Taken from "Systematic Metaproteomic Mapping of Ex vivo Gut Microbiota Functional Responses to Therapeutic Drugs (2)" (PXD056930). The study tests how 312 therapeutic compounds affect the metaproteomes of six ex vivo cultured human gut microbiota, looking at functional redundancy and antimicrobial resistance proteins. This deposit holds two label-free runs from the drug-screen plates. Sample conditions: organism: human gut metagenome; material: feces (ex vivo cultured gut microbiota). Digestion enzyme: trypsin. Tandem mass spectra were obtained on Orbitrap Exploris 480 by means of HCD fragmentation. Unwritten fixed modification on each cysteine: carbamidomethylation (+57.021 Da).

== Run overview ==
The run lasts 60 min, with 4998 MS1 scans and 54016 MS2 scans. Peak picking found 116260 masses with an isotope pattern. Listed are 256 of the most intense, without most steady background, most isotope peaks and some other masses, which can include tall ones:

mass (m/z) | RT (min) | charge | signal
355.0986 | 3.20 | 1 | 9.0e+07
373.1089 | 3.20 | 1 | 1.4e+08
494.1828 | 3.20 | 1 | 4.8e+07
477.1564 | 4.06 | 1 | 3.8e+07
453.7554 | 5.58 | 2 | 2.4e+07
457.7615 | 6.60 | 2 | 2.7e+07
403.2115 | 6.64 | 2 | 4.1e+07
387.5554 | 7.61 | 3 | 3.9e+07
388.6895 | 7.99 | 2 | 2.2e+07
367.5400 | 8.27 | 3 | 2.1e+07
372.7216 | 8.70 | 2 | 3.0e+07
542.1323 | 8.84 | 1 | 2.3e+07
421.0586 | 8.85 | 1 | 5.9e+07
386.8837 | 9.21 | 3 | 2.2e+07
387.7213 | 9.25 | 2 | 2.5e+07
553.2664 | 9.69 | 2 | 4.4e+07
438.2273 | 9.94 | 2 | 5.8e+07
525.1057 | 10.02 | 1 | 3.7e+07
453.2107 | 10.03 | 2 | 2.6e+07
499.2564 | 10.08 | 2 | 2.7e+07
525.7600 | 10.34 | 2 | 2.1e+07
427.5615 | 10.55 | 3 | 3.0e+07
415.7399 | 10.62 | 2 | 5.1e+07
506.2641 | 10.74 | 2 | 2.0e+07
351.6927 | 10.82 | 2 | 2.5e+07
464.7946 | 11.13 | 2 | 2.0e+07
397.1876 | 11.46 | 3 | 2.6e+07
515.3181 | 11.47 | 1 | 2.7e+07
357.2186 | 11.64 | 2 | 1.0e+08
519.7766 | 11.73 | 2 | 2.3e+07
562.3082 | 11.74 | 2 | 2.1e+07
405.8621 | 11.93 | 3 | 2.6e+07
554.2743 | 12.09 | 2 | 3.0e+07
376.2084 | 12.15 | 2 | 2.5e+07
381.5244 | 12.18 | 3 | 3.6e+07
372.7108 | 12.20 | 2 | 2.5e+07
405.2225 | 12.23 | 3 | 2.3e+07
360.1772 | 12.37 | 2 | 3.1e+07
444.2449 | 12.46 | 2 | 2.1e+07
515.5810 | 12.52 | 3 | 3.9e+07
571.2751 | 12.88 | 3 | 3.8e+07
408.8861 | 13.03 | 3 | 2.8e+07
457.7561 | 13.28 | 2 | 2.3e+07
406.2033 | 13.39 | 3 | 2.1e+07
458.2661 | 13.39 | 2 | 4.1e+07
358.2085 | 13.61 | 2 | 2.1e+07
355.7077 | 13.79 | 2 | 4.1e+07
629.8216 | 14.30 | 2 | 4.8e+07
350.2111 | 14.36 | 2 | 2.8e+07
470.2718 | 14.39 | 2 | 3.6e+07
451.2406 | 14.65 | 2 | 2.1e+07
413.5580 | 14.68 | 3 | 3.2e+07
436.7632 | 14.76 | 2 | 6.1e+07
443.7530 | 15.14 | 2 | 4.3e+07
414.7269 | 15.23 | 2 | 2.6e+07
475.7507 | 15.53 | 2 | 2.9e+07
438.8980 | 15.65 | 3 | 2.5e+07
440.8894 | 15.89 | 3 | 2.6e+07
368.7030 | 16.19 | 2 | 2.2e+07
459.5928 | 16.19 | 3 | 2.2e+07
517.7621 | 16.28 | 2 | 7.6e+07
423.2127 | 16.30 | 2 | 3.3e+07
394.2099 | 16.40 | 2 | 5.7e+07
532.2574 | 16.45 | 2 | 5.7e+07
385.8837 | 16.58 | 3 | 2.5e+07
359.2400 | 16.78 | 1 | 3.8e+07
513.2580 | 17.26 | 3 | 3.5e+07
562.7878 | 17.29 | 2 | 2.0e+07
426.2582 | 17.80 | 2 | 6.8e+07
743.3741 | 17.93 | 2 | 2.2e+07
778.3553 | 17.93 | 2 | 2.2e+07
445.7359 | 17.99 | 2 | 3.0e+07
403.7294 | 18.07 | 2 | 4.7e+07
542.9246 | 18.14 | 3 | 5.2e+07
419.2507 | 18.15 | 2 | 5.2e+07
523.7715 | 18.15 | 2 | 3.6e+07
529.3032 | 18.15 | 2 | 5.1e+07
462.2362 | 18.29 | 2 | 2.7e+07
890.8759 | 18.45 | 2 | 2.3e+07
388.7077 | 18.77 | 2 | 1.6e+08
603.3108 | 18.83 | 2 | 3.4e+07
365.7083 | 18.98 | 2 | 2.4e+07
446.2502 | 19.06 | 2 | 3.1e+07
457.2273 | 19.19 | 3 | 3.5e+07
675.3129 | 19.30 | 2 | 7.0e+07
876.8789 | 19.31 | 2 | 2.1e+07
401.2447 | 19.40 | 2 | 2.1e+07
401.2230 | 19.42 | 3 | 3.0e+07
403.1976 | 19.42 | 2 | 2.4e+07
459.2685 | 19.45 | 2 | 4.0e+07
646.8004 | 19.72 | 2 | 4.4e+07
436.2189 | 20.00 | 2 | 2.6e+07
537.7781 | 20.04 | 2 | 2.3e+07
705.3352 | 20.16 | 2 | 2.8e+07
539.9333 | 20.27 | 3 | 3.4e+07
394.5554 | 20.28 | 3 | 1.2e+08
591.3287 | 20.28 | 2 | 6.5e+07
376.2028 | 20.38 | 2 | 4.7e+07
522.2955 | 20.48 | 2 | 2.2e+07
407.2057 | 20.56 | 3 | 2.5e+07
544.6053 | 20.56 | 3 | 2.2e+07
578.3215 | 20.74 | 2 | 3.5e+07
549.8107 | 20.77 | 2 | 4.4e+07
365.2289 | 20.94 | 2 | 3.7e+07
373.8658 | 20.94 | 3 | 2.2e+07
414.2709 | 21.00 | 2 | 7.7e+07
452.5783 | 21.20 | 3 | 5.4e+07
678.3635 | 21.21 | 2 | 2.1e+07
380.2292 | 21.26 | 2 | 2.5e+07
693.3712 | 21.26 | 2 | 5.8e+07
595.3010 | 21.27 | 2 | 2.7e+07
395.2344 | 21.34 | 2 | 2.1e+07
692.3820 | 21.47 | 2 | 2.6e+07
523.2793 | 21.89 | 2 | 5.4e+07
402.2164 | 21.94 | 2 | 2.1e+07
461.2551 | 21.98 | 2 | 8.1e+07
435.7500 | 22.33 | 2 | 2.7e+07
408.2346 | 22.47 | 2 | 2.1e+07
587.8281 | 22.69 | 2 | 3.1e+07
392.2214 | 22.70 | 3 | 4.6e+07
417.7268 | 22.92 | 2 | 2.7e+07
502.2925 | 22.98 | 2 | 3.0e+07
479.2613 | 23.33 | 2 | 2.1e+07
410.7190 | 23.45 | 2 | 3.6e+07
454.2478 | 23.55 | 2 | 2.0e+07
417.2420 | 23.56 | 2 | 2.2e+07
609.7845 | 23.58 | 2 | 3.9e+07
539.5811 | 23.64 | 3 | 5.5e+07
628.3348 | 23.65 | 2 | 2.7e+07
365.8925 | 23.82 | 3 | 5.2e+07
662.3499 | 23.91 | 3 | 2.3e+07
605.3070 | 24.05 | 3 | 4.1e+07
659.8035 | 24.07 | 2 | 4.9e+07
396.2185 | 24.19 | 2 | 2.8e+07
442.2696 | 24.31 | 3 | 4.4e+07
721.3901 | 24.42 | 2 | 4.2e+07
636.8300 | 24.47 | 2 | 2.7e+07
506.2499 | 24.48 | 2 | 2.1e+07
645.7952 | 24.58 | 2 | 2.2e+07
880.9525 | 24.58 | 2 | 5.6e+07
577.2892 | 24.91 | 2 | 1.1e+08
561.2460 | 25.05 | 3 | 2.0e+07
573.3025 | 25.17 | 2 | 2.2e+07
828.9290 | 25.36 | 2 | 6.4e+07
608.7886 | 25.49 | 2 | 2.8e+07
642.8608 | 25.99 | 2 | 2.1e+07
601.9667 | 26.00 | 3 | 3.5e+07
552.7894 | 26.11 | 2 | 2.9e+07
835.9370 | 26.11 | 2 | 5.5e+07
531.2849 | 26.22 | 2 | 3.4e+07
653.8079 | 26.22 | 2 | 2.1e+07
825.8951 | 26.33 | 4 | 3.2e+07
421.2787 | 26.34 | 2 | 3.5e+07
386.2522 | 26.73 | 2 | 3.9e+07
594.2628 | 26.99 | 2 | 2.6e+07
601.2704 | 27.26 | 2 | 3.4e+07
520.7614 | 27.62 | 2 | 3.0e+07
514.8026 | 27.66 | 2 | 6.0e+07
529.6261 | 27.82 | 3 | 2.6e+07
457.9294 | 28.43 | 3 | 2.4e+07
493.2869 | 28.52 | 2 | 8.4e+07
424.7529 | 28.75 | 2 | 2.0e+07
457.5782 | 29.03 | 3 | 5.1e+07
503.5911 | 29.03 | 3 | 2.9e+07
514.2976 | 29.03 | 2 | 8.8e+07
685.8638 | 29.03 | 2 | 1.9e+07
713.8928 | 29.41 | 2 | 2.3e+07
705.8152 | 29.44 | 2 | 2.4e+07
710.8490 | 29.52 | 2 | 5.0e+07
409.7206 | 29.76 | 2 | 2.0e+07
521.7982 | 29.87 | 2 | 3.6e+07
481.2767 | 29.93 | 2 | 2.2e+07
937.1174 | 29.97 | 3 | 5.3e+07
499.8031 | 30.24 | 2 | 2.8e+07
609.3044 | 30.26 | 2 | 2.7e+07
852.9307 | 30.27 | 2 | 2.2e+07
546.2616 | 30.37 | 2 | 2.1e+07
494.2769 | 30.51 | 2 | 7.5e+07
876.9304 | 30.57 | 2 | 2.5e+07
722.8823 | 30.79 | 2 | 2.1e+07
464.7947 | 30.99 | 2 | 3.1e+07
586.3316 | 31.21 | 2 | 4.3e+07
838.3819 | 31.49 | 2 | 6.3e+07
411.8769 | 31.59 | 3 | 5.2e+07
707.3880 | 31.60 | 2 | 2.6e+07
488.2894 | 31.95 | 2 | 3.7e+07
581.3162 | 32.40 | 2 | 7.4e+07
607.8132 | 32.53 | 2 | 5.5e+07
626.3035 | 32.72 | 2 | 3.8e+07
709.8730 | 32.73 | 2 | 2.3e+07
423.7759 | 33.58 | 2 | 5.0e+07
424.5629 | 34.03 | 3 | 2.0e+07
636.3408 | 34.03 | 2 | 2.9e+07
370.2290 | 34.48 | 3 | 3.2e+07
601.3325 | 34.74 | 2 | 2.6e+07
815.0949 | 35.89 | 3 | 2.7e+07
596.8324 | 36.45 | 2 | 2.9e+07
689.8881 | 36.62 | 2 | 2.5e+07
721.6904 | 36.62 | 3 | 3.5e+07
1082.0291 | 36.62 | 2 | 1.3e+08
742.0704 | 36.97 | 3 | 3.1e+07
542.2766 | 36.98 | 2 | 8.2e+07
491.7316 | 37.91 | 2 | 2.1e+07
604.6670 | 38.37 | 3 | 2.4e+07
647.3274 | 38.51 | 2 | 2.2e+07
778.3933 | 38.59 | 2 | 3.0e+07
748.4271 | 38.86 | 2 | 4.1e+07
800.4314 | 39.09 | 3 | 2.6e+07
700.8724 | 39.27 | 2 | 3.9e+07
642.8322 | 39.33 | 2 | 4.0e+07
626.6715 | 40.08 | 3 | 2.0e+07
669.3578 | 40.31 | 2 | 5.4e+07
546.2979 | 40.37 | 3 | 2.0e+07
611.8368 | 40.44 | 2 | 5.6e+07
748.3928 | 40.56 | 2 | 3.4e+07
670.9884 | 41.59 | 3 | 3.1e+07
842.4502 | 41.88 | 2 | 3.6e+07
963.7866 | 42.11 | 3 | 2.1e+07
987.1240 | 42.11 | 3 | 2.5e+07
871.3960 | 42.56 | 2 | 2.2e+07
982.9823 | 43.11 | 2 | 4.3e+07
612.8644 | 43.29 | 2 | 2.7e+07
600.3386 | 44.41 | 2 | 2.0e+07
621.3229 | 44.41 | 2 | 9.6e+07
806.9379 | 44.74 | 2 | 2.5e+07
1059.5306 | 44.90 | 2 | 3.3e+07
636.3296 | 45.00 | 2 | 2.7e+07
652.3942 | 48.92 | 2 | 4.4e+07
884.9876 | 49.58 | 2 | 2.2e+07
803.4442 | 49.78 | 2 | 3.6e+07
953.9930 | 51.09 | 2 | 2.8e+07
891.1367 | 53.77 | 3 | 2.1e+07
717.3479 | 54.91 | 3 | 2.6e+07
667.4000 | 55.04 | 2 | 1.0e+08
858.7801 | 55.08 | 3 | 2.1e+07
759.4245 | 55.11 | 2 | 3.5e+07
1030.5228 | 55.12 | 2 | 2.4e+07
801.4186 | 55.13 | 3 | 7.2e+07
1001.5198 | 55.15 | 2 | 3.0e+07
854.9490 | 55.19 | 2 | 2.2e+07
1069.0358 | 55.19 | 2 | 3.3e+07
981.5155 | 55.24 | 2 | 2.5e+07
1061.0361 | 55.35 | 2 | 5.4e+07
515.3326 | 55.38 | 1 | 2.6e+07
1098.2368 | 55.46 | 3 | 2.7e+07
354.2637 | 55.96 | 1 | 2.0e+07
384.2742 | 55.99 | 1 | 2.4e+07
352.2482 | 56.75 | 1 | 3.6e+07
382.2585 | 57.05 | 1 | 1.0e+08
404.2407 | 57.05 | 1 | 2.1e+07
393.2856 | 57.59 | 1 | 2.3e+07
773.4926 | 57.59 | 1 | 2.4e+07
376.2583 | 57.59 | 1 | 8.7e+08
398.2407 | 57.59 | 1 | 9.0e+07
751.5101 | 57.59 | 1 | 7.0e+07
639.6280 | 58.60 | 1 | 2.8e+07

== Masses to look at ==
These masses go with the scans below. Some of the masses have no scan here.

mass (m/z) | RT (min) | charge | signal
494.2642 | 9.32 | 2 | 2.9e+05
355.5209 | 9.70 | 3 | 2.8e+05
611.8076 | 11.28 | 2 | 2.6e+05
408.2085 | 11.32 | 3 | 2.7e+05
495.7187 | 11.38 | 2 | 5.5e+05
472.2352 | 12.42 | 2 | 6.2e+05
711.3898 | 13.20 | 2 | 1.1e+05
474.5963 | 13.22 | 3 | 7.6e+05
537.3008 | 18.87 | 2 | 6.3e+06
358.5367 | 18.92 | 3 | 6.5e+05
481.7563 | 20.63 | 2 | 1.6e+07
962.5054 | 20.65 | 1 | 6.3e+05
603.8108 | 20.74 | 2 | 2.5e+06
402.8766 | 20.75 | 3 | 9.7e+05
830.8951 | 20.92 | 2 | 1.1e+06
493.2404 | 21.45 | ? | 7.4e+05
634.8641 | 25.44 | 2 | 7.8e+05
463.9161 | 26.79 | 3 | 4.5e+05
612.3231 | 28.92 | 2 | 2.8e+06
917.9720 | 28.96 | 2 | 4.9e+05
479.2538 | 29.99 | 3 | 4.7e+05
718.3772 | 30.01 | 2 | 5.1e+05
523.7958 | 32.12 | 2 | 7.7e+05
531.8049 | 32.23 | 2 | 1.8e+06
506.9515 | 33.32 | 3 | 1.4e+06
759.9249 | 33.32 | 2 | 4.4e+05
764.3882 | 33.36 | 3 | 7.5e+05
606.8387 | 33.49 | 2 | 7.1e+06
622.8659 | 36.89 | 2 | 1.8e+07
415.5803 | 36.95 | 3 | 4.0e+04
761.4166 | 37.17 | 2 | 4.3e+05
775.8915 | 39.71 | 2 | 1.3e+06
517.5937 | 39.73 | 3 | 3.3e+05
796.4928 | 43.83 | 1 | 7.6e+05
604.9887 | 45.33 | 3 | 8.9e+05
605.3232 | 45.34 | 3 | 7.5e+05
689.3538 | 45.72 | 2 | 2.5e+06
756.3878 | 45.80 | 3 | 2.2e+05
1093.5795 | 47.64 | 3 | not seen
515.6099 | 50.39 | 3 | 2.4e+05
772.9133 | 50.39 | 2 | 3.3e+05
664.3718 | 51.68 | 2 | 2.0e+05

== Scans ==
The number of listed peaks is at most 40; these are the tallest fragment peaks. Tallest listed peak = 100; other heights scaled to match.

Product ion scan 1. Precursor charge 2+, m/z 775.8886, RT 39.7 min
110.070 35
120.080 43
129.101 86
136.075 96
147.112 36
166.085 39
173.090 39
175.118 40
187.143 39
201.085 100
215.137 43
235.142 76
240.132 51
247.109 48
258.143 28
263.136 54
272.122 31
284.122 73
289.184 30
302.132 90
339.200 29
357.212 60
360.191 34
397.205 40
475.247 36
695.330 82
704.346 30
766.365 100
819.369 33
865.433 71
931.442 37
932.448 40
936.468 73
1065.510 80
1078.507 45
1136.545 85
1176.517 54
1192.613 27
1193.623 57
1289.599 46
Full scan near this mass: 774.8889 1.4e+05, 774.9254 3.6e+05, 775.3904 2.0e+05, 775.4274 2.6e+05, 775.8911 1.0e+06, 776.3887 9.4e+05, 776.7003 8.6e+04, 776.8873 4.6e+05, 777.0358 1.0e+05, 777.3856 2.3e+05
Ions assigned:
y1 147.112
y3 289.184
y5 475.247
y7 695.330
y8 766.365
y9 865.433
y10 936.468
y11 1065.510
y12 1136.545
b2 201.085
b3 302.132
y1-H2O 129.101
b3-H2O 284.122
b4-H2O 397.205
a2 173.090
internal TL-CO 187.143
internal TL 215.137
internal AEA 272.122
Y immonium 136.075
Possible sequences: {"AETLAEAVAGYGEAAK": "99%"}

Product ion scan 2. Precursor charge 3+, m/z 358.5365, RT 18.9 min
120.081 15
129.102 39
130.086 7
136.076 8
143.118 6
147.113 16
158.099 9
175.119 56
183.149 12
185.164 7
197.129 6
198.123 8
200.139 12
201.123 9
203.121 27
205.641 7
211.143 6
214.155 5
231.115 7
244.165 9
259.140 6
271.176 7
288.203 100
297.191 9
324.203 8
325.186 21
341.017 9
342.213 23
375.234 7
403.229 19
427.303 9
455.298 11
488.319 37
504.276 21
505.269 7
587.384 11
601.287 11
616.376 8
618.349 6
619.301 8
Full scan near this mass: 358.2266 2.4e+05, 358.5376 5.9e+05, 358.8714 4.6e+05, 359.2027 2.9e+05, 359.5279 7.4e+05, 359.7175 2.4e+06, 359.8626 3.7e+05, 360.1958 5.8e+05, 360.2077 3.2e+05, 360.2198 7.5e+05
Ions assigned:
y1 175.119
y2 288.203
y3 403.229
y4 504.276
y5 619.301
b3 342.213
b4 455.298
y2-NH3 271.176
y5-H2O 601.287
b2-NH3 211.143
b3-H2O 324.203
b3-NH3 325.186
a4 427.303
Possible sequences: {"KVNIDTDIR": "99%"}

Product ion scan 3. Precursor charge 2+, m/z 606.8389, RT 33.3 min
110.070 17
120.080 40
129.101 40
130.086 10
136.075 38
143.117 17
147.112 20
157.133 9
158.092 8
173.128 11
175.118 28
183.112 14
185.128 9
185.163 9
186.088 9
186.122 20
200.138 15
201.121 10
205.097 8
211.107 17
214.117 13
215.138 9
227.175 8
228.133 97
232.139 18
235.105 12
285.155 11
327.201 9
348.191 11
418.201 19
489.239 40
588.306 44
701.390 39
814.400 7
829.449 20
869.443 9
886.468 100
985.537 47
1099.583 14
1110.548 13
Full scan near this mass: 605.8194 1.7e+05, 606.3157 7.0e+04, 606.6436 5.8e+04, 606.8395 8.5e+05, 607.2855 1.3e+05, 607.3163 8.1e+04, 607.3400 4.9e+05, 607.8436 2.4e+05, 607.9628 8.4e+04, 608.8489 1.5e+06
Ions assigned:
y1 175.118
y2 232.139
y4 418.201
y5 489.239
y6 588.306
y7 701.390
y8 829.449
y9 886.468
y10 985.537
y11 1099.583
b2 228.133
b3 327.201
y1-NH3 158.092
y9-NH3 869.443
b2-NH3 211.107
a2 200.138
internal GQ 186.088
internal NV-CO 186.122
internal NV 214.117
internal VGQ 285.155
Possible sequences: {"INVGQLVAGEGR": "99%"}

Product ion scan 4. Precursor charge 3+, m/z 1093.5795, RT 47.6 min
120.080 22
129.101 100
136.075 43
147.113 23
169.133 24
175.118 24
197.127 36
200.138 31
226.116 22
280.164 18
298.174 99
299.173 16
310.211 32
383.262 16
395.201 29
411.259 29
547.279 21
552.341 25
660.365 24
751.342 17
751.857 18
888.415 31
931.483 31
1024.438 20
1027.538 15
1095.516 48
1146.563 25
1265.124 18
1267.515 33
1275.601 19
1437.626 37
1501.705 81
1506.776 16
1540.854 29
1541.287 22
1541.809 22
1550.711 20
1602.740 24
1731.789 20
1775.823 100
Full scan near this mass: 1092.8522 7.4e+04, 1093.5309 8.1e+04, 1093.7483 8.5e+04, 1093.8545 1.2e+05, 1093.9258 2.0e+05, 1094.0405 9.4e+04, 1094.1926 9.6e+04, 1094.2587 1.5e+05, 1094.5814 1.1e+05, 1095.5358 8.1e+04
Ions assigned:
y1 175.118
y5 547.279
y6 660.365
y9 931.483
y11 1146.563
y12 1275.601
y14 1501.705
y14++ 751.342
y15 1602.740
y16 1731.789
b2 200.138
b3-NH3 280.164
internal PVL 310.211
Possible sequences: {"AKPVLLEPIMKVEVETPEENTGDVIGDLSR": "90%"}

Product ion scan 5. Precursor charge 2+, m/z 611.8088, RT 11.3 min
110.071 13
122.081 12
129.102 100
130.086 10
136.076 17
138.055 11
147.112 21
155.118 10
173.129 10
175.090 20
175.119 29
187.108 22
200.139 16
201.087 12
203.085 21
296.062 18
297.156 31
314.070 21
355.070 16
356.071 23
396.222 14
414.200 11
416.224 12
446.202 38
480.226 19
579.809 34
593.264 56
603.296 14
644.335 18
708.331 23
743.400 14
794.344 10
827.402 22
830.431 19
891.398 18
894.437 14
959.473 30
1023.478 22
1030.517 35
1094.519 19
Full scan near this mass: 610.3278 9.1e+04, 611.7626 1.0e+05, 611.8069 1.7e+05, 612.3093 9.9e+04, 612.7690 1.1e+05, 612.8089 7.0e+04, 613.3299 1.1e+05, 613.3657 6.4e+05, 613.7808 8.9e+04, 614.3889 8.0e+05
Ions assigned:
y1 175.119
y4 480.226
y6 708.331
y8 894.437
y9 1023.478
y10 1094.519
b2 200.139
b7 743.400
b8 830.431
y4-CH4SO 416.224
y6-CH4SO 644.335
y10-CH4SO 1030.517
precursor-CH4SO++ 579.809
precursor-NH3++ 603.296
Possible sequences: {"KAESVIDSM[Oxidation]AR": "99%"}

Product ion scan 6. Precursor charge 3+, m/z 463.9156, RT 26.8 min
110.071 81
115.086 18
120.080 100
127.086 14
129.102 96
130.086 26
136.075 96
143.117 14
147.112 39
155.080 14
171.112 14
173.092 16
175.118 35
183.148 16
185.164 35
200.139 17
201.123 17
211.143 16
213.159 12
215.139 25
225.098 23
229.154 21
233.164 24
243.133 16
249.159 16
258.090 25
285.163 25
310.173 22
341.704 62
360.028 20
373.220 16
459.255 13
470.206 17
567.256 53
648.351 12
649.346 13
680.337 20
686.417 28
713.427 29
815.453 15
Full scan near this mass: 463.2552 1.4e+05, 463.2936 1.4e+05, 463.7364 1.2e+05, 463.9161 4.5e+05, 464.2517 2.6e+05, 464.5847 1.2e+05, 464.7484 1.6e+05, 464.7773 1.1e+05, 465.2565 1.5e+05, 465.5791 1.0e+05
Ions assigned:
y1 147.112
y2 310.173
y3 470.206
y4 567.256
y5 680.337
b2 225.098
y1-H2O 129.102
y1-NH3 130.086
internal LP-CO 183.148
internal LP 211.143
internal PC 258.090
internal KPF 373.220
H immonium 110.071
F immonium 120.080
Y immonium 136.075
Possible sequences: {"HSKPFILPCYK": "99%"}

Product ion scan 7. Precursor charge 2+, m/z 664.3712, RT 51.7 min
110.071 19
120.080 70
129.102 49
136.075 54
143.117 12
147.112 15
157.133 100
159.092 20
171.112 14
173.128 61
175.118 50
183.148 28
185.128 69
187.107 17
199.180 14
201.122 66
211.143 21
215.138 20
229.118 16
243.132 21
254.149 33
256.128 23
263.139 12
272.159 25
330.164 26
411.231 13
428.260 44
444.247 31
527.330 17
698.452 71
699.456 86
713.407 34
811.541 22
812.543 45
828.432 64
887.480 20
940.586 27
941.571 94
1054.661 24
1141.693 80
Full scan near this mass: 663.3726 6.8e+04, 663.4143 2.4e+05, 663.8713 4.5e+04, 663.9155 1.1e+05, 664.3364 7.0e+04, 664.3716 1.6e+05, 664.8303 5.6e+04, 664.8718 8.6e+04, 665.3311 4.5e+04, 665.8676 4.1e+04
Ions assigned:
y1 175.118
y4 428.260
y5 527.330
y6 713.407
y7 828.432
b2 187.107
y4-NH3 411.231
b3-H2O 256.128
W immonium 159.092
Possible sequences: {"VSSLLDWVPGVR": "99%"}
Another precursor seems to contribute: AISIELPTILVR, charge 2, m/z 662.91; its peaks: b2 185.128, b3 272.159, y6 698.452, y7 811.541, y8 940.586

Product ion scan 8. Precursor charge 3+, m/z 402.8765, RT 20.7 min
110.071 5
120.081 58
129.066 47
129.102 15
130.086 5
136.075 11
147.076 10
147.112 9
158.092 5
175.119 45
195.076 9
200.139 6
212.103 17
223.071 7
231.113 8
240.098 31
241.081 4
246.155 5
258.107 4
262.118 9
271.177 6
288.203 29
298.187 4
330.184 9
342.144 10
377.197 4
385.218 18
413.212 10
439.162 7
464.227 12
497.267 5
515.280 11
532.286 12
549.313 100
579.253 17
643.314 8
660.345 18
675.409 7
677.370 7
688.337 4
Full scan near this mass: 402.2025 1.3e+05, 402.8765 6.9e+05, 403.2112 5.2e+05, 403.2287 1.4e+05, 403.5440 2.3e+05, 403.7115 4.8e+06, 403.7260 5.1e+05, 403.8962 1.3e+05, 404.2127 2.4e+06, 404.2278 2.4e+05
Against scan 5, the neutral mass is about 16.00 Da lighter. Recurring here: scan 5's b2 and y1. Shifted by that mass: that scan's y4 to 464.227.
Ions assigned:
y1 175.119
y2 246.155
y3 377.197
y4 464.227
y5 579.253
b2 200.139
b5 515.280
y1-NH3 158.092
b5-H2O 497.267
Possible sequences: {"KAESVIDSMAR": "99%"}

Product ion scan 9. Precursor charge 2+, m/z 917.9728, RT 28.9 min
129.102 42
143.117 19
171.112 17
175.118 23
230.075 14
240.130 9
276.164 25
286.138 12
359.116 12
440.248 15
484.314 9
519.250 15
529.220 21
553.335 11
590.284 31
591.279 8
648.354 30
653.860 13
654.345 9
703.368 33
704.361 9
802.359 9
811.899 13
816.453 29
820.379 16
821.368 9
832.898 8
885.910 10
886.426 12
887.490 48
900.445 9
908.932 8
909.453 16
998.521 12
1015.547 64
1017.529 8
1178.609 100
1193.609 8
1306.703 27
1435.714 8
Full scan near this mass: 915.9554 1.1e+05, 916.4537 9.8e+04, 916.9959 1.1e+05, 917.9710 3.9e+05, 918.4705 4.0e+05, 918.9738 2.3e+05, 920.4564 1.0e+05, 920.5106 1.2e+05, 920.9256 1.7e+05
Ions assigned:
y1 175.118
y2 276.164
y4 519.250
y5 590.284
y6 703.368
y7 816.453
y8 887.490
y9 1015.547
y10 1178.609
y11 1306.703
y11++ 653.860
b2 171.112
b3 286.138
b5 529.220
b7 820.379
y9-NH3 998.521
a2 143.117
precursor-NH3++ 909.453
internal DN 230.075
internal DNE 359.116
Possible sequences: {"AVDNEKYQALLANETR": "99%"}

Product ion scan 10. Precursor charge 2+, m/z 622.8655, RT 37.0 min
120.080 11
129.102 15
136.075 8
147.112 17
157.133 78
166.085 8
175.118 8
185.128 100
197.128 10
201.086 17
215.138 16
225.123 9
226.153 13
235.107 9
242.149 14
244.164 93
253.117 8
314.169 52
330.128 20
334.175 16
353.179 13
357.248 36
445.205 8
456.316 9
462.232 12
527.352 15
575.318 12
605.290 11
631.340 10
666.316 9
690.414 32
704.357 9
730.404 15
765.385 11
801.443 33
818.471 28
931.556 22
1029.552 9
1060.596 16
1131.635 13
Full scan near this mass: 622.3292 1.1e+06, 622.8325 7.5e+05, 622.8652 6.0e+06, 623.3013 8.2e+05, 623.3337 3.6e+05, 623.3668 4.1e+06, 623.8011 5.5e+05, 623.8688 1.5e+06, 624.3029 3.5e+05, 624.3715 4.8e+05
Ions assigned:
y1 147.112
y2 244.164
y3 357.248
y4 456.316
y5 527.352
y6 690.414
y7 818.471
y8 931.556
y9 1060.596
y10 1131.635
b2 185.128
b3 314.169
y1-H2O 129.102
y2-H2O 226.153
y7-NH3 801.443
a2 157.133
internal AE 201.086
internal YA 235.107
internal LQ 242.149
internal YAV 334.175
internal QYAV 462.232
Y immonium 136.075
Possible sequences: {"LAELQYAVLPK": "99%"}
Another precursor seems to contribute: VDDLAVDLVER, charge 2, m/z 622.33; its peaks: y1 175.118, b3 330.128, y5 631.340, y6 730.404, y9 1029.552

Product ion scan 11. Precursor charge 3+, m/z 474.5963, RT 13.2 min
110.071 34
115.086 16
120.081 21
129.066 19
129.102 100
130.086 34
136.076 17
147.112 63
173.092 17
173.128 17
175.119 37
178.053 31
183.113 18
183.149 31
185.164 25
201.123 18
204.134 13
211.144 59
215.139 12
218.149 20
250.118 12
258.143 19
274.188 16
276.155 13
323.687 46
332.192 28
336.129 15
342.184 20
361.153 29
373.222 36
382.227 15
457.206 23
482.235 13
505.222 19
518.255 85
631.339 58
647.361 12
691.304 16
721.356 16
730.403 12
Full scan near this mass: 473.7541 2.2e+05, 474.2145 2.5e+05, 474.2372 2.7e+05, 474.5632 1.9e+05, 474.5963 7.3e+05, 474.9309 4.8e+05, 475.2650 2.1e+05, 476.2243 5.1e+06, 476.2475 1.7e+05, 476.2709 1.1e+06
Ions assigned:
y1 147.112
y2 218.149
y4 332.192
y6 518.255
y7 631.339
y8 730.403
b4 482.235
y1-H2O 129.102
y1-NH3 130.086
y2-NH3 201.123
y3-NH3 258.143
b3-H2O 336.129
H immonium 110.071
Possible sequences: {"ESHKPIVIGEGGAK": "99%"}

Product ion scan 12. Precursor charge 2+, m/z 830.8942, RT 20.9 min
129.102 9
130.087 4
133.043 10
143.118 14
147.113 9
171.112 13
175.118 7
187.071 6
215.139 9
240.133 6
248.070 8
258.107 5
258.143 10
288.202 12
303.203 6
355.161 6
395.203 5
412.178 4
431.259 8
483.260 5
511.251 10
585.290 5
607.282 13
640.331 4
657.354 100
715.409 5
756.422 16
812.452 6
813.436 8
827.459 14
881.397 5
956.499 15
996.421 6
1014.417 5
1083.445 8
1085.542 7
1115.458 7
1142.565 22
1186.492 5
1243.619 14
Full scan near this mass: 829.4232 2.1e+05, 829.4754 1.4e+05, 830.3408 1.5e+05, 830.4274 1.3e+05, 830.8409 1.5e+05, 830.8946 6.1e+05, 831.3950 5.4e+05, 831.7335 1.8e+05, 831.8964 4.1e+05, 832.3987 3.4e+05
Ions assigned:
y1 147.113
y3 303.203
y4 431.259
y6 657.354
y7 756.422
y8 827.459
y9 956.499
y10 1085.542
y11 1142.565
y12 1243.619
b2 171.112
b3 258.143
y1-H2O 129.102
y1-NH3 130.087
y6-NH3 640.331
b3-H2O 240.133
a2 143.118
internal GE 187.071
internal SC 248.070
internal EQ 258.107
internal PEQ 355.161
internal PEQG 412.178
internal PEQGV 511.251
C(cam) immonium 133.043
Possible sequences: {"GLSCTGEEAVPEQGVK": "99%"}

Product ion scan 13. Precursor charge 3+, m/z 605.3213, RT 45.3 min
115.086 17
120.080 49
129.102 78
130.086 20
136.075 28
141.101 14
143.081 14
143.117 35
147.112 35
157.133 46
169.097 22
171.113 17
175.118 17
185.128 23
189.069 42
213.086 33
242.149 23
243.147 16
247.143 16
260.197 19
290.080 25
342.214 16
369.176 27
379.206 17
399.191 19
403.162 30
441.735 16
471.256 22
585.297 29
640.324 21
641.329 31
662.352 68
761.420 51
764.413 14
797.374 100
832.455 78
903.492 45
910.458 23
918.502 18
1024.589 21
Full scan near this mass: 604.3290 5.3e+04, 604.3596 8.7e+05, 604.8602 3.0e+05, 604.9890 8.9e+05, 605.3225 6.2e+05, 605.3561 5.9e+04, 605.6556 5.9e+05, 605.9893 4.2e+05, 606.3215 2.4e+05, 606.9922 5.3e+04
Ions assigned:
y1 147.112
y2 260.197
y5 662.352
y6 761.420
y7 832.455
y8 903.492
b3 243.147
b4 342.214
b5 471.256
b7 585.297
b9 797.374
b9++ 399.191
b10 910.458
y1-H2O 129.102
y1-NH3 130.086
internal AA-CO 115.086
internal AA 143.081
internal AV-CO 143.117
internal LA-CO 157.133
internal AV 171.113
internal LA 185.128
internal PD 213.086
internal AAV 242.149
internal CE 290.080
internal CEL 403.162
Possible sequences: {"GGKVEGGPDLAAVCELLK at M+1": "99%"}

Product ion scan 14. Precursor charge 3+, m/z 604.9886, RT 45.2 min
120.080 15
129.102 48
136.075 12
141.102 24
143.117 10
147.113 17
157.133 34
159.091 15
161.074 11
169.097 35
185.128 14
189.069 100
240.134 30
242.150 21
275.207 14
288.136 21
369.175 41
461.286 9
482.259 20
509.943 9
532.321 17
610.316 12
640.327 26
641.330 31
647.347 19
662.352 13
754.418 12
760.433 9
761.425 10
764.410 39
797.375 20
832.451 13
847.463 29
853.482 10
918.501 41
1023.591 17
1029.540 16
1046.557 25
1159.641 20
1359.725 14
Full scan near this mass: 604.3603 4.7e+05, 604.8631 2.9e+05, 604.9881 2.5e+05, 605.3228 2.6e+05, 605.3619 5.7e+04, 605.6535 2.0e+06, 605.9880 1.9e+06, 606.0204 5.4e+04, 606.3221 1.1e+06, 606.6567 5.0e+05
Ions assigned:
y1 147.113
y5 662.352
y6 761.425
y7 832.451
b9 797.375
y1-H2O 129.102
Possible sequences: {"GGKVEGGPDLAAVCELLK": "90%"}
Another precursor seems to contribute: MGVPAAELQASIDAWKK, charge 3, m/z 605.65; its peaks: b2 189.069, y2 275.207, b3 288.136, y3 461.286, y4 532.321, y5 647.347, y6 760.433, y7 847.463, y8 918.501, y9 1046.557, y10 1159.641, y12 1359.725

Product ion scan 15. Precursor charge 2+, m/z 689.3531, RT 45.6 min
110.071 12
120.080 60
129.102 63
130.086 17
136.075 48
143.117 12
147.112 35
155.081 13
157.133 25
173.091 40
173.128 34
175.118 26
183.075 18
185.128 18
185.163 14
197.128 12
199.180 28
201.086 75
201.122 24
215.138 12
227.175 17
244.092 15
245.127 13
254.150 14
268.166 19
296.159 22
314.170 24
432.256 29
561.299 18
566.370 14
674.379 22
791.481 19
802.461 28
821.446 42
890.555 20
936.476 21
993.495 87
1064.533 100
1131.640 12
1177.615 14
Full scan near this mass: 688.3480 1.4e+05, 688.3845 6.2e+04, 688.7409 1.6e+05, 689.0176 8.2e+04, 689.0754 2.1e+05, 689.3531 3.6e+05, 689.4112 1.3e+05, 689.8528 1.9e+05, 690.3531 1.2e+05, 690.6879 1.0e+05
Ions assigned:
y1 175.118
y4 432.256
y5 561.299
y6 674.379
y7 821.446
y8 936.476
y9 993.495
y10 1064.533
y11 1177.615
b2 201.086
b3 314.170
y2-NH3 245.127
b2-H2O 183.075
b3-H2O 296.159
a2 173.091
internal AI-CO 157.133
internal LS-CO 173.128
internal AI 185.128
internal LS 201.122
internal AGD 244.092
F immonium 120.080
Possible sequences: {"EAIAGDFLEGLSR": "99%"}

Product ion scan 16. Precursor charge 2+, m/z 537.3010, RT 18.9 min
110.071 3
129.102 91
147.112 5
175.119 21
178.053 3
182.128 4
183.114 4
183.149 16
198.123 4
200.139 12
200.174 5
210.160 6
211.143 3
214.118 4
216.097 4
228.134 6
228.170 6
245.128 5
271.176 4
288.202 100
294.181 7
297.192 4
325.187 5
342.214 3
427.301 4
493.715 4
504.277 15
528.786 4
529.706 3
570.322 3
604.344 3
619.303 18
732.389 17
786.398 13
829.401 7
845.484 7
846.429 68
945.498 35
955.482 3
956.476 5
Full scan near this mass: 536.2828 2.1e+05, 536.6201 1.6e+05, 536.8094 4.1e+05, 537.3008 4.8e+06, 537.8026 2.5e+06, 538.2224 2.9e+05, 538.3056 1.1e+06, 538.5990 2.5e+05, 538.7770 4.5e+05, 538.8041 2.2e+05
The same neutral mass as scan 2, at another charge and at about the same time. Shared peaks include scan 2's b3, y1, y2, y4 and y5.
Ions assigned:
y1 175.119
y2 288.202
y4 504.277
y5 619.303
y6 732.389
y7 846.429
y8 945.498
b2 228.170
b3 342.214
b5 570.322
b7 786.398
y2-NH3 271.176
y7-NH3 829.401
b2-H2O 210.160
b2-NH3 211.143
b3-NH3 325.187
a2 200.174
precursor-NH3++ 528.786
internal NI-CO 200.139
internal VN 214.118
internal NI 228.134
Possible sequences: {"KVNIDTDIR": "99%"}

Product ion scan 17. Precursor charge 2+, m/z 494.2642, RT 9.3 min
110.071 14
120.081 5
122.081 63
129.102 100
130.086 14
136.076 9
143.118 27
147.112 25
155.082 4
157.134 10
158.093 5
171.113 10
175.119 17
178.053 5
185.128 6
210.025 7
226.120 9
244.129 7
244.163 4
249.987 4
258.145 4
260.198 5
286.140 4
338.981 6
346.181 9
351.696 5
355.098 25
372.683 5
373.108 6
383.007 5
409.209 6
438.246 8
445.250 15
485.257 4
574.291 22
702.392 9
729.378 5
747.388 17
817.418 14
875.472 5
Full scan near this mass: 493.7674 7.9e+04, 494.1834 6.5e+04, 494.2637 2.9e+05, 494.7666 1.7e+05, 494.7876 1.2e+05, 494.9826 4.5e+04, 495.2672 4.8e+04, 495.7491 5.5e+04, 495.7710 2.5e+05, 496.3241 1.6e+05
Ions assigned:
y1 175.119
y3 346.181
y4 445.250
y5 574.291
y6 702.392
y6++ 351.696
y7 817.418
y7++ 409.209
b2 171.113
b3 286.140
y1-NH3 158.093
a2 143.118
a3 258.145
precursor-H2O++ 485.257
Possible sequences: {"GLDKEVGNR": "99%"}

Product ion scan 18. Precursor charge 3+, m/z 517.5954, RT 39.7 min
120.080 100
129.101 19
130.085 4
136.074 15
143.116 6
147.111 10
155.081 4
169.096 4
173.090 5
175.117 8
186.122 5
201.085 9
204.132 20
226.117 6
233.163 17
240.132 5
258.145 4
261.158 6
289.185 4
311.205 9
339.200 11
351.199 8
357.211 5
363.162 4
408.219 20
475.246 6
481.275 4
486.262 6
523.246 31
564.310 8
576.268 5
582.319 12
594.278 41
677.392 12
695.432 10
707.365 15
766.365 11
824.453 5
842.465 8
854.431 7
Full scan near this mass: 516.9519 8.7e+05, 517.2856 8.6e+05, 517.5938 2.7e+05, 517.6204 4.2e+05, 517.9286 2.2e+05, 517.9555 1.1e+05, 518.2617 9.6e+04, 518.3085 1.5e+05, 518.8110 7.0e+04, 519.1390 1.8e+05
The same neutral mass as scan 1, in a different charge state and at about the same time. Recurring here: scan 1's b2, y1, y3, y5 and y8.
Ions assigned:
y1 147.111
y3 289.185
y5 475.246
y8 766.365
b2 201.085
y1-H2O 129.101
y1-NH3 130.085
a2 173.090
Y immonium 136.074
Possible sequences: {"AETLAEAVAGYGEAAK": "90%"}
Another precursor seems to contribute: EKVPAGIFLANGFGK, charge 3, m/z 516.62; its peaks: y2 204.132, y3 351.199, b3 357.211, y4 408.219, b6 582.319, b8 842.465

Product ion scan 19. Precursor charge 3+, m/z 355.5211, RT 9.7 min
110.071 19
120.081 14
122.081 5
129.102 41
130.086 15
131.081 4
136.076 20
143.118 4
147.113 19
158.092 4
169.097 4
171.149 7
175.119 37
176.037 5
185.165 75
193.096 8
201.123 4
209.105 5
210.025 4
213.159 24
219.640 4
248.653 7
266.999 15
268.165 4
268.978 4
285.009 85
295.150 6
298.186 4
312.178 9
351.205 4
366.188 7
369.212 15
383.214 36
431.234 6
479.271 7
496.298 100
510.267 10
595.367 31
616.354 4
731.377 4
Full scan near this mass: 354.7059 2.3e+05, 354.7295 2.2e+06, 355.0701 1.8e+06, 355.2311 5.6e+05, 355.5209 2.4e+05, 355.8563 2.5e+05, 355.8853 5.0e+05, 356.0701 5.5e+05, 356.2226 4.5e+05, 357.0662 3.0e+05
Ions assigned:
y1 175.119
y4 431.234
y6 616.354
y7 731.377
y7++ 366.188
y1-NH3 158.092
a2 143.118
Y immonium 136.076
Possible sequences: {"LGYDGKGQAR": "65%"}

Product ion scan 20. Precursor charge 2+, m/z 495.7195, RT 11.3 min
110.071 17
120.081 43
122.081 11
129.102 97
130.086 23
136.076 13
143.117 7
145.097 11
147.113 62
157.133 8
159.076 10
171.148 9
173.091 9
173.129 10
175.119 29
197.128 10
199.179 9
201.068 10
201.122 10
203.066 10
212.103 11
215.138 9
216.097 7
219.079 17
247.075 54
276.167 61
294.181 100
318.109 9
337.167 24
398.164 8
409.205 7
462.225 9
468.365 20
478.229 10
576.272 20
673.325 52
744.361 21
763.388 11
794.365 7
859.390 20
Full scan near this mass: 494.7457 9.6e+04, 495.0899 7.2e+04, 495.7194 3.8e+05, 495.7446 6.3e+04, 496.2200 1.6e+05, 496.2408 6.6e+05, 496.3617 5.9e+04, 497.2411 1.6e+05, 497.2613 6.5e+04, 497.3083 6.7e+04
Ions assigned:
y1 175.119
y2 276.167
y4 462.225
y5 576.272
y6 673.325
y6++ 337.167
y7 744.361
y8 859.390
b2 247.075
b3 318.109
a2 219.079
internal DAPN 398.164
Possible sequences: {"MDAPNADTR": "99%"}

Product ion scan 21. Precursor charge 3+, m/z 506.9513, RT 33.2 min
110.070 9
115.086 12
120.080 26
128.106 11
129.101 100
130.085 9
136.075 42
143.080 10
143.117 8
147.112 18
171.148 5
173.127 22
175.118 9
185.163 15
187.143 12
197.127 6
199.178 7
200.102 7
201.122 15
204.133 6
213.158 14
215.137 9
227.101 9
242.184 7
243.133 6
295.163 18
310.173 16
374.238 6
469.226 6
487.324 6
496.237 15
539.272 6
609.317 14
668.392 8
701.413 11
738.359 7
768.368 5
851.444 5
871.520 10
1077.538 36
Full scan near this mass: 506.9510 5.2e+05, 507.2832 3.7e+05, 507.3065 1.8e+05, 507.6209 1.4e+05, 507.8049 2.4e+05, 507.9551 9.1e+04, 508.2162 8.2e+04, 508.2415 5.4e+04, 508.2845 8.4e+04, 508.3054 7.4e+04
Ions assigned:
y1 147.112
y2 310.173
y4 496.237
y5 609.317
y6 738.359
y7 851.444
y9 1077.538
y9++ 539.272
b2 201.122
b6 668.392
y1-H2O 129.101
y1-NH3 130.085
a2 173.127
internal PEIE 469.226
Y immonium 136.075
Possible sequences: {"VTLKPEIELGEYK": "99%"}

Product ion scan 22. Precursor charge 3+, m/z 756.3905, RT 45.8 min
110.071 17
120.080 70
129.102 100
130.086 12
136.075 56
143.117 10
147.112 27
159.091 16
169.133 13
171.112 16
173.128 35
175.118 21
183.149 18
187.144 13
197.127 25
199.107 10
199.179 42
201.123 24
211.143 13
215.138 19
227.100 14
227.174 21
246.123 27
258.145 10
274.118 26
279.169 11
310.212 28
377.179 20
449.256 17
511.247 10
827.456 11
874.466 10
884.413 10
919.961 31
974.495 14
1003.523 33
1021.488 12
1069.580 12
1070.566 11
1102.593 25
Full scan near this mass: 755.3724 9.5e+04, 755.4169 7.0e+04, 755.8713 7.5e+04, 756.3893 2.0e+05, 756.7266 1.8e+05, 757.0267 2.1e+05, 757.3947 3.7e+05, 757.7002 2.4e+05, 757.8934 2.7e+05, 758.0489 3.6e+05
Ions assigned:
y1 175.118
y16++ 919.961
b2 227.174
a2 199.179
F immonium 120.080
Y immonium 136.075
Possible sequences: {"ILSDPEASDNDKYVALTFLR": "60%"}

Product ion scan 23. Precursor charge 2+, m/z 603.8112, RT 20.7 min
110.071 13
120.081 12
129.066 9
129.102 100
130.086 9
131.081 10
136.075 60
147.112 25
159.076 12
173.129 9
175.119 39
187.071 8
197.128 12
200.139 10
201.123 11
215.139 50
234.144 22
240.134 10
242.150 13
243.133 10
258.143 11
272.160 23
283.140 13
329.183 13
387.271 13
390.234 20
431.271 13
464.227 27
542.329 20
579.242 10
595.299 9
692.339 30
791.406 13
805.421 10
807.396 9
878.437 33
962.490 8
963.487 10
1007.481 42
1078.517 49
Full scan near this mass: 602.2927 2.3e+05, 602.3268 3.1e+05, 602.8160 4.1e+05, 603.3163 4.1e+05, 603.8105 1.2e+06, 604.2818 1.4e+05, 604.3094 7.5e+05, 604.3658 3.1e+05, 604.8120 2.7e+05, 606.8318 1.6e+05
Same neutral mass as scan 8, at another charge and at about the same time. Recurring here: that scan's b2, y1 and y4.
Ions assigned:
y1 175.119
y4 464.227
y6 692.339
y7 791.406
y8 878.437
y9 1007.481
y10 1078.517
b2 200.139
b3 329.183
b5++ 258.143
precursor-NH3++ 595.299
Possible sequences: {"KAESVIDSMAR": "99%"}

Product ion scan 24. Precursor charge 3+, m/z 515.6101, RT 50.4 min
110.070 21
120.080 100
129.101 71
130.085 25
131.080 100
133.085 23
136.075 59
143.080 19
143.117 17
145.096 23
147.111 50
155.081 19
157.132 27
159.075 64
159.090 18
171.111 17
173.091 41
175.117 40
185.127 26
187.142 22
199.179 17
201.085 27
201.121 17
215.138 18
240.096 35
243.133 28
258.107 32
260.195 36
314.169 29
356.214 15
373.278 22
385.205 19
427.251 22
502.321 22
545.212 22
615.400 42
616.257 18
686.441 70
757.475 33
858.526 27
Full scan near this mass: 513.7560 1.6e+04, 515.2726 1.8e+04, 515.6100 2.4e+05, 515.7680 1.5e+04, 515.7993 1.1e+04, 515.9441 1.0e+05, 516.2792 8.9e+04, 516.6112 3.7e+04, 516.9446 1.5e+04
Ions assigned:
y1 147.111
y2 260.195
y3 373.278
y3++ 187.142
y4 502.321
y5 615.400
y6 686.441
y7 757.475
y8 858.526
b2 159.075
b5 545.212
b6 616.257
y1-H2O 129.101
y1-NH3 130.085
a2 131.080
internal AA 143.080
internal AT-CO 145.096
internal AT-H2O 155.081
internal AL-CO 157.132
internal AT 173.091
internal AL 185.127
internal AE 201.085
internal LE-CO 215.138
internal EQ-H2O 240.096
internal LE 243.133
internal EQ 258.107
internal ALE 314.169
internal LEI 356.214
internal AALE 385.205
internal ALEI 427.251
Possible sequences: {"SAEQEAATAALEILK": "99%"}

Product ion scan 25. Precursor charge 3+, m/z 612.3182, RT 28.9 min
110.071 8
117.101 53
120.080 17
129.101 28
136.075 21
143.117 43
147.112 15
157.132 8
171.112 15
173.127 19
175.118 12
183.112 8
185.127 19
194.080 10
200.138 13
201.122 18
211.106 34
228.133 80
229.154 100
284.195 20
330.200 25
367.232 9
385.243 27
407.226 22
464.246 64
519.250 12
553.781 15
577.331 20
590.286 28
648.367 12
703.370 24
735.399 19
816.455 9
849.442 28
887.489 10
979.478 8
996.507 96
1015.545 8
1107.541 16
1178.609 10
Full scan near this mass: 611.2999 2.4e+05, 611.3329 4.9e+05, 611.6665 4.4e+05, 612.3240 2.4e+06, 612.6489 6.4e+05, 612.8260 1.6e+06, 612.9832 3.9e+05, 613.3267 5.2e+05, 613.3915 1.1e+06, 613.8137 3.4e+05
Same neutral mass as scan 9, at another charge and at about the same time. The peaks in common include scan 9's y1, y4, y5, y6, y7, y8, y9 and y10.
Ions assigned:
y1 175.118
y4 519.250
y5 590.286
y6 703.370
y7 816.455
y8 887.489
y9 1015.545
y10 1178.609
b2 171.112
a2 143.117
Y immonium 136.075
Possible sequences: {"AVDNEKYQALLANETR": "99%"}
Another precursor seems to contribute: VQFNSAIGPYK, charge 2, m/z 612.32; its peaks: y1 147.112, b2 228.133, y3 407.226, y4 464.246, y5 577.331, y6 648.367, y7 735.399, y8 849.442, y9 996.507

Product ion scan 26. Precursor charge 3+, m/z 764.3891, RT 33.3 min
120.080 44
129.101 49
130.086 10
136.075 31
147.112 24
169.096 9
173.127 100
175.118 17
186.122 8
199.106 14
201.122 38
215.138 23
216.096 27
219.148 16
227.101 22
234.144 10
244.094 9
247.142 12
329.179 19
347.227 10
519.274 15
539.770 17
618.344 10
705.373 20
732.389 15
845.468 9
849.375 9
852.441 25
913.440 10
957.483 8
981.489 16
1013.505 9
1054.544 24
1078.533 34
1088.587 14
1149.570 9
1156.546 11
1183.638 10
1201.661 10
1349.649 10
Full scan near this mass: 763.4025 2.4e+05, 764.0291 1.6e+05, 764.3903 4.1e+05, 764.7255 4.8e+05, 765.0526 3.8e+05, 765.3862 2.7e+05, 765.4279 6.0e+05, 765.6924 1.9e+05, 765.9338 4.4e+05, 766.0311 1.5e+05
Ions assigned:
y1 147.112
y3 347.227
y5 519.274
y6 618.344
y7 705.373
y8 852.441
y9 981.489
y10 1078.533
y10++ 539.770
y11 1149.570
y13 1349.649
b2 201.122
y1-H2O 129.101
y1-NH3 130.086
a2 173.127
internal AP 169.096
internal PE-CO 199.106
internal EN-CO 216.096
internal PE 227.101
internal EN 244.094
internal KAE 329.179
F immonium 120.080
Possible sequences: {"SIENEQLKAEAPEFSVGDTVK": "99%"}

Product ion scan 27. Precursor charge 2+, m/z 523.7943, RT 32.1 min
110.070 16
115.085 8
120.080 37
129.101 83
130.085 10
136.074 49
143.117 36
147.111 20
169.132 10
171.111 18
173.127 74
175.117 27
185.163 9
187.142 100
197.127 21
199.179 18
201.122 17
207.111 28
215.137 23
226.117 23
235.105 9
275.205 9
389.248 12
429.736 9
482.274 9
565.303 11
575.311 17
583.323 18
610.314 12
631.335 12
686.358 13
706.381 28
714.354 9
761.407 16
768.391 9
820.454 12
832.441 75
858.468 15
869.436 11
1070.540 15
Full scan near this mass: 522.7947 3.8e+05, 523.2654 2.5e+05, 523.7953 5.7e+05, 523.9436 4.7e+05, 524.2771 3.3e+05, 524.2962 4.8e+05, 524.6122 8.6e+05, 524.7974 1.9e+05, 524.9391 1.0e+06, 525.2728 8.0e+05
Ions assigned:
y1 175.117
y3 389.248
y5 575.311
y8 832.441
b2 215.137
b2-H2O 197.127
a2 187.142
Possible sequences: {"TLGSIADLTR": "90%"}

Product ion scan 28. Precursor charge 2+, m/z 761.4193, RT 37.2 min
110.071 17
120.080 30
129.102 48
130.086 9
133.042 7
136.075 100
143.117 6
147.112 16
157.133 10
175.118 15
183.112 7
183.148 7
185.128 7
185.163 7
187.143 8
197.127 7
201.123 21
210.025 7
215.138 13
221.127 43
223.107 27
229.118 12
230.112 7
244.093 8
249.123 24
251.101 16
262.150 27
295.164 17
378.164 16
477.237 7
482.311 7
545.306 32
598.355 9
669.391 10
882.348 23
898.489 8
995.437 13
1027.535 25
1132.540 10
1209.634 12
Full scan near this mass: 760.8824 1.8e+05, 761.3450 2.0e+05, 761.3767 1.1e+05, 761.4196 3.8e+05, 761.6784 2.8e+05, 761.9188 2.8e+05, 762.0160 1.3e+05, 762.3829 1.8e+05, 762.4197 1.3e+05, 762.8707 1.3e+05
Ions assigned:
y2 295.164
b6 598.355
b7 669.391
b9 898.489
b10 1027.535
b12-H2O 1209.634
Y immonium 136.075
Possible sequences: {"KVVDGVATQEISYL": "80%"}

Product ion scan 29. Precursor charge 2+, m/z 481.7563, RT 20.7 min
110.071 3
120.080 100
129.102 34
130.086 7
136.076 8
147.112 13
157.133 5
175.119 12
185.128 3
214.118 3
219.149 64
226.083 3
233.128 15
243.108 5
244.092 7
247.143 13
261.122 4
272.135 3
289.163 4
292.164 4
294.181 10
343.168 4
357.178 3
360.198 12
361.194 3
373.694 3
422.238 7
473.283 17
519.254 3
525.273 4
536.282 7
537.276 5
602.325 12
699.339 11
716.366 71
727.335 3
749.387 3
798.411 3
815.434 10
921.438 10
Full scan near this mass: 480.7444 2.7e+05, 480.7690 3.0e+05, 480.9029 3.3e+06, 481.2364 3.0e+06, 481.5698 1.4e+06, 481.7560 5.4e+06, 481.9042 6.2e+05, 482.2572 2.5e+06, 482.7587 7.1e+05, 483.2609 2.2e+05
Ions assigned:
y1 175.119
y2 289.163
y3 360.198
y4 473.283
y5 602.325
y6 716.366
y7 815.434
b2 247.143
y2-NH3 272.135
y3-NH3 343.168
y6-NH3 699.339
y7-NH3 798.411
a2 219.149
internal LA-CO 157.133
internal LA 185.128
internal VN 214.118
internal NE-H2O 226.083
internal NE 244.092
internal NEL 357.178
F immonium 120.080
Possible sequences: {"FVNELANR": "99%"}

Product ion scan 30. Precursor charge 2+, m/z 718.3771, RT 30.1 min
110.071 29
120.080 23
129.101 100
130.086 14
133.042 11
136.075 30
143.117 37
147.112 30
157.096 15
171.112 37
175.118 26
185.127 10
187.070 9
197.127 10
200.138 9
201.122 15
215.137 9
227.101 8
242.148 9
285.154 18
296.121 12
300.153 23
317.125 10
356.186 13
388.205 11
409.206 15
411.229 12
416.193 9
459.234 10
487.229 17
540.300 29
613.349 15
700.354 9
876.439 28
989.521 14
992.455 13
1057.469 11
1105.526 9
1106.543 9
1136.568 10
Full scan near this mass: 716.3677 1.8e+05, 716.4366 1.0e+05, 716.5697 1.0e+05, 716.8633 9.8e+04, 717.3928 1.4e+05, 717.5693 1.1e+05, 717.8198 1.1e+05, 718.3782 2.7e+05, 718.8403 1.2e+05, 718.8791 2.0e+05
Ions assigned:
y1 147.112
y8 876.439
y9 989.521
b2 171.112
b3 300.153
y1-H2O 129.101
y1-NH3 130.086
a2 143.117
F immonium 120.080
Possible sequences: {"AVEFLGLDKDNSK": "90%"}

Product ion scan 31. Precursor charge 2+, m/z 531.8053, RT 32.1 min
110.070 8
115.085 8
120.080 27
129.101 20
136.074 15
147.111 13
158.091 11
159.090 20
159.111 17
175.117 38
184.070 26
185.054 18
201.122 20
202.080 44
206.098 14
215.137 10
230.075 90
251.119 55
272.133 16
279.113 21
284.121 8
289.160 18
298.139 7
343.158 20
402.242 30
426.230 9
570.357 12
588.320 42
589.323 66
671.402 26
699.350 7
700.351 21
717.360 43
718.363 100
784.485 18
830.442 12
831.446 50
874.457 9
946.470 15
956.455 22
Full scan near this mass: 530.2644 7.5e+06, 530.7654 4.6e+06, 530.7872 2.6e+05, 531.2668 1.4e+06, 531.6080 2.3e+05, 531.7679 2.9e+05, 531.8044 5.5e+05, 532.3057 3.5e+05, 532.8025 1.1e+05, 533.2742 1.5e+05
Ions assigned:
y1 147.111
y6 570.357
y7 671.402
y8 784.485
b2 279.113
y1-H2O 129.101
a2 251.119
F immonium 120.080
Possible sequences: {"MFITGPAVVK": "99%"}

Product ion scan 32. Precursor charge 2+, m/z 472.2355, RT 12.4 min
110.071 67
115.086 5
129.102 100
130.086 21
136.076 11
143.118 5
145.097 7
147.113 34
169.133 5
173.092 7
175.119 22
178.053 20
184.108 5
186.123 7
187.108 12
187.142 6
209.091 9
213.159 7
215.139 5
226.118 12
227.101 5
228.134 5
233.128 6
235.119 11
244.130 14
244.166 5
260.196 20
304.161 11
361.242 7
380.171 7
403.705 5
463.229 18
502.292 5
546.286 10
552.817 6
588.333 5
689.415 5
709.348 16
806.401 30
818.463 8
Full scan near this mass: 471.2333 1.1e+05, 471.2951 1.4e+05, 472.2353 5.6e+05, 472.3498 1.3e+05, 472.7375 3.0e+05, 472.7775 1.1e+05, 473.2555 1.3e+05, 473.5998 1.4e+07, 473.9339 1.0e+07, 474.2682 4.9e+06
Ions assigned:
y1 175.119
y2 304.161
y4 546.286
y5 709.348
y6 806.401
y6++ 403.705
b2 235.119
b3-H2O 380.171
precursor-H2O++ 463.229
H immonium 110.071
Y immonium 136.076
Possible sequences: {"HPYLEER": "99%"}

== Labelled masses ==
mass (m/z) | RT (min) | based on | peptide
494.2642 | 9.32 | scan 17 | GLDKEVGNR
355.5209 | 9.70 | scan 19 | LGYDGKGQAR (uncertain)
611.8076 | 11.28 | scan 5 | KAESVIDSM[Oxidation]AR
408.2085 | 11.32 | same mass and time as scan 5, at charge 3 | KAESVIDSM[Oxidation]AR
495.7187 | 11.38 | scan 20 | MDAPNADTR
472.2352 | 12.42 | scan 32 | HPYLEER
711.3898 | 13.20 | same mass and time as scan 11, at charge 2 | ESHKPIVIGEGGAK
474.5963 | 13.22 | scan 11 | ESHKPIVIGEGGAK
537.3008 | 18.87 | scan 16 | KVNIDTDIR
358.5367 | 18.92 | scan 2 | KVNIDTDIR
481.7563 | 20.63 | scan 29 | FVNELANR
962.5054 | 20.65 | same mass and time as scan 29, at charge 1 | FVNELANR
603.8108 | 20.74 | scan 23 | KAESVIDSMAR
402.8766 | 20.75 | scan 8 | KAESVIDSMAR
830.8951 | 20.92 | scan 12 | GLSCTGEEAVPEQGVK
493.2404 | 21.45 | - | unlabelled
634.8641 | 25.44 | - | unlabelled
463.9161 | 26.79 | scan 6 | HSKPFILPCYK
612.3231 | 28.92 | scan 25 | AVDNEKYQALLANETR
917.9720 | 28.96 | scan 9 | AVDNEKYQALLANETR
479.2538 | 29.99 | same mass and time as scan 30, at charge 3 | AVEFLGLDKDNSK
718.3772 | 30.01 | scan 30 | AVEFLGLDKDNSK
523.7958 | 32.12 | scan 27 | TLGSIADLTR
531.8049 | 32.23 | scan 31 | MFITGPAVVK
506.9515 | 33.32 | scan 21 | VTLKPEIELGEYK
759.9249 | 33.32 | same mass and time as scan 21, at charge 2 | VTLKPEIELGEYK
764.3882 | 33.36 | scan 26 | SIENEQLKAEAPEFSVGDTVK
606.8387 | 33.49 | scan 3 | INVGQLVAGEGR
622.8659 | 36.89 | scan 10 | LAELQYAVLPK
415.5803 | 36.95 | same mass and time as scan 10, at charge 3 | LAELQYAVLPK
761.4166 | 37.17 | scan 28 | KVVDGVATQEISYL (uncertain)
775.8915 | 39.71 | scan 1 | AETLAEAVAGYGEAAK
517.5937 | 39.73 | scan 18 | AETLAEAVAGYGEAAK
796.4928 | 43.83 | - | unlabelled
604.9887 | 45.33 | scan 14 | GGKVEGGPDLAAVCELLK
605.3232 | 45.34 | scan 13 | GGKVEGGPDLAAVCELLK at M+1
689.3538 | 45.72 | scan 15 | EAIAGDFLEGLSR
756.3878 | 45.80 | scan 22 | ILSDPEASDNDKYVALTFLR (uncertain)
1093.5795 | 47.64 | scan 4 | AKPVLLEPIMKVEVETPEENTGDVIGDLSR
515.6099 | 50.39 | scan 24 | SAEQEAATAALEILK
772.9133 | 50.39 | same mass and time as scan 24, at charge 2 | SAEQEAATAALEILK
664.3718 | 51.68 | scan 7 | VSSLLDWVPGVR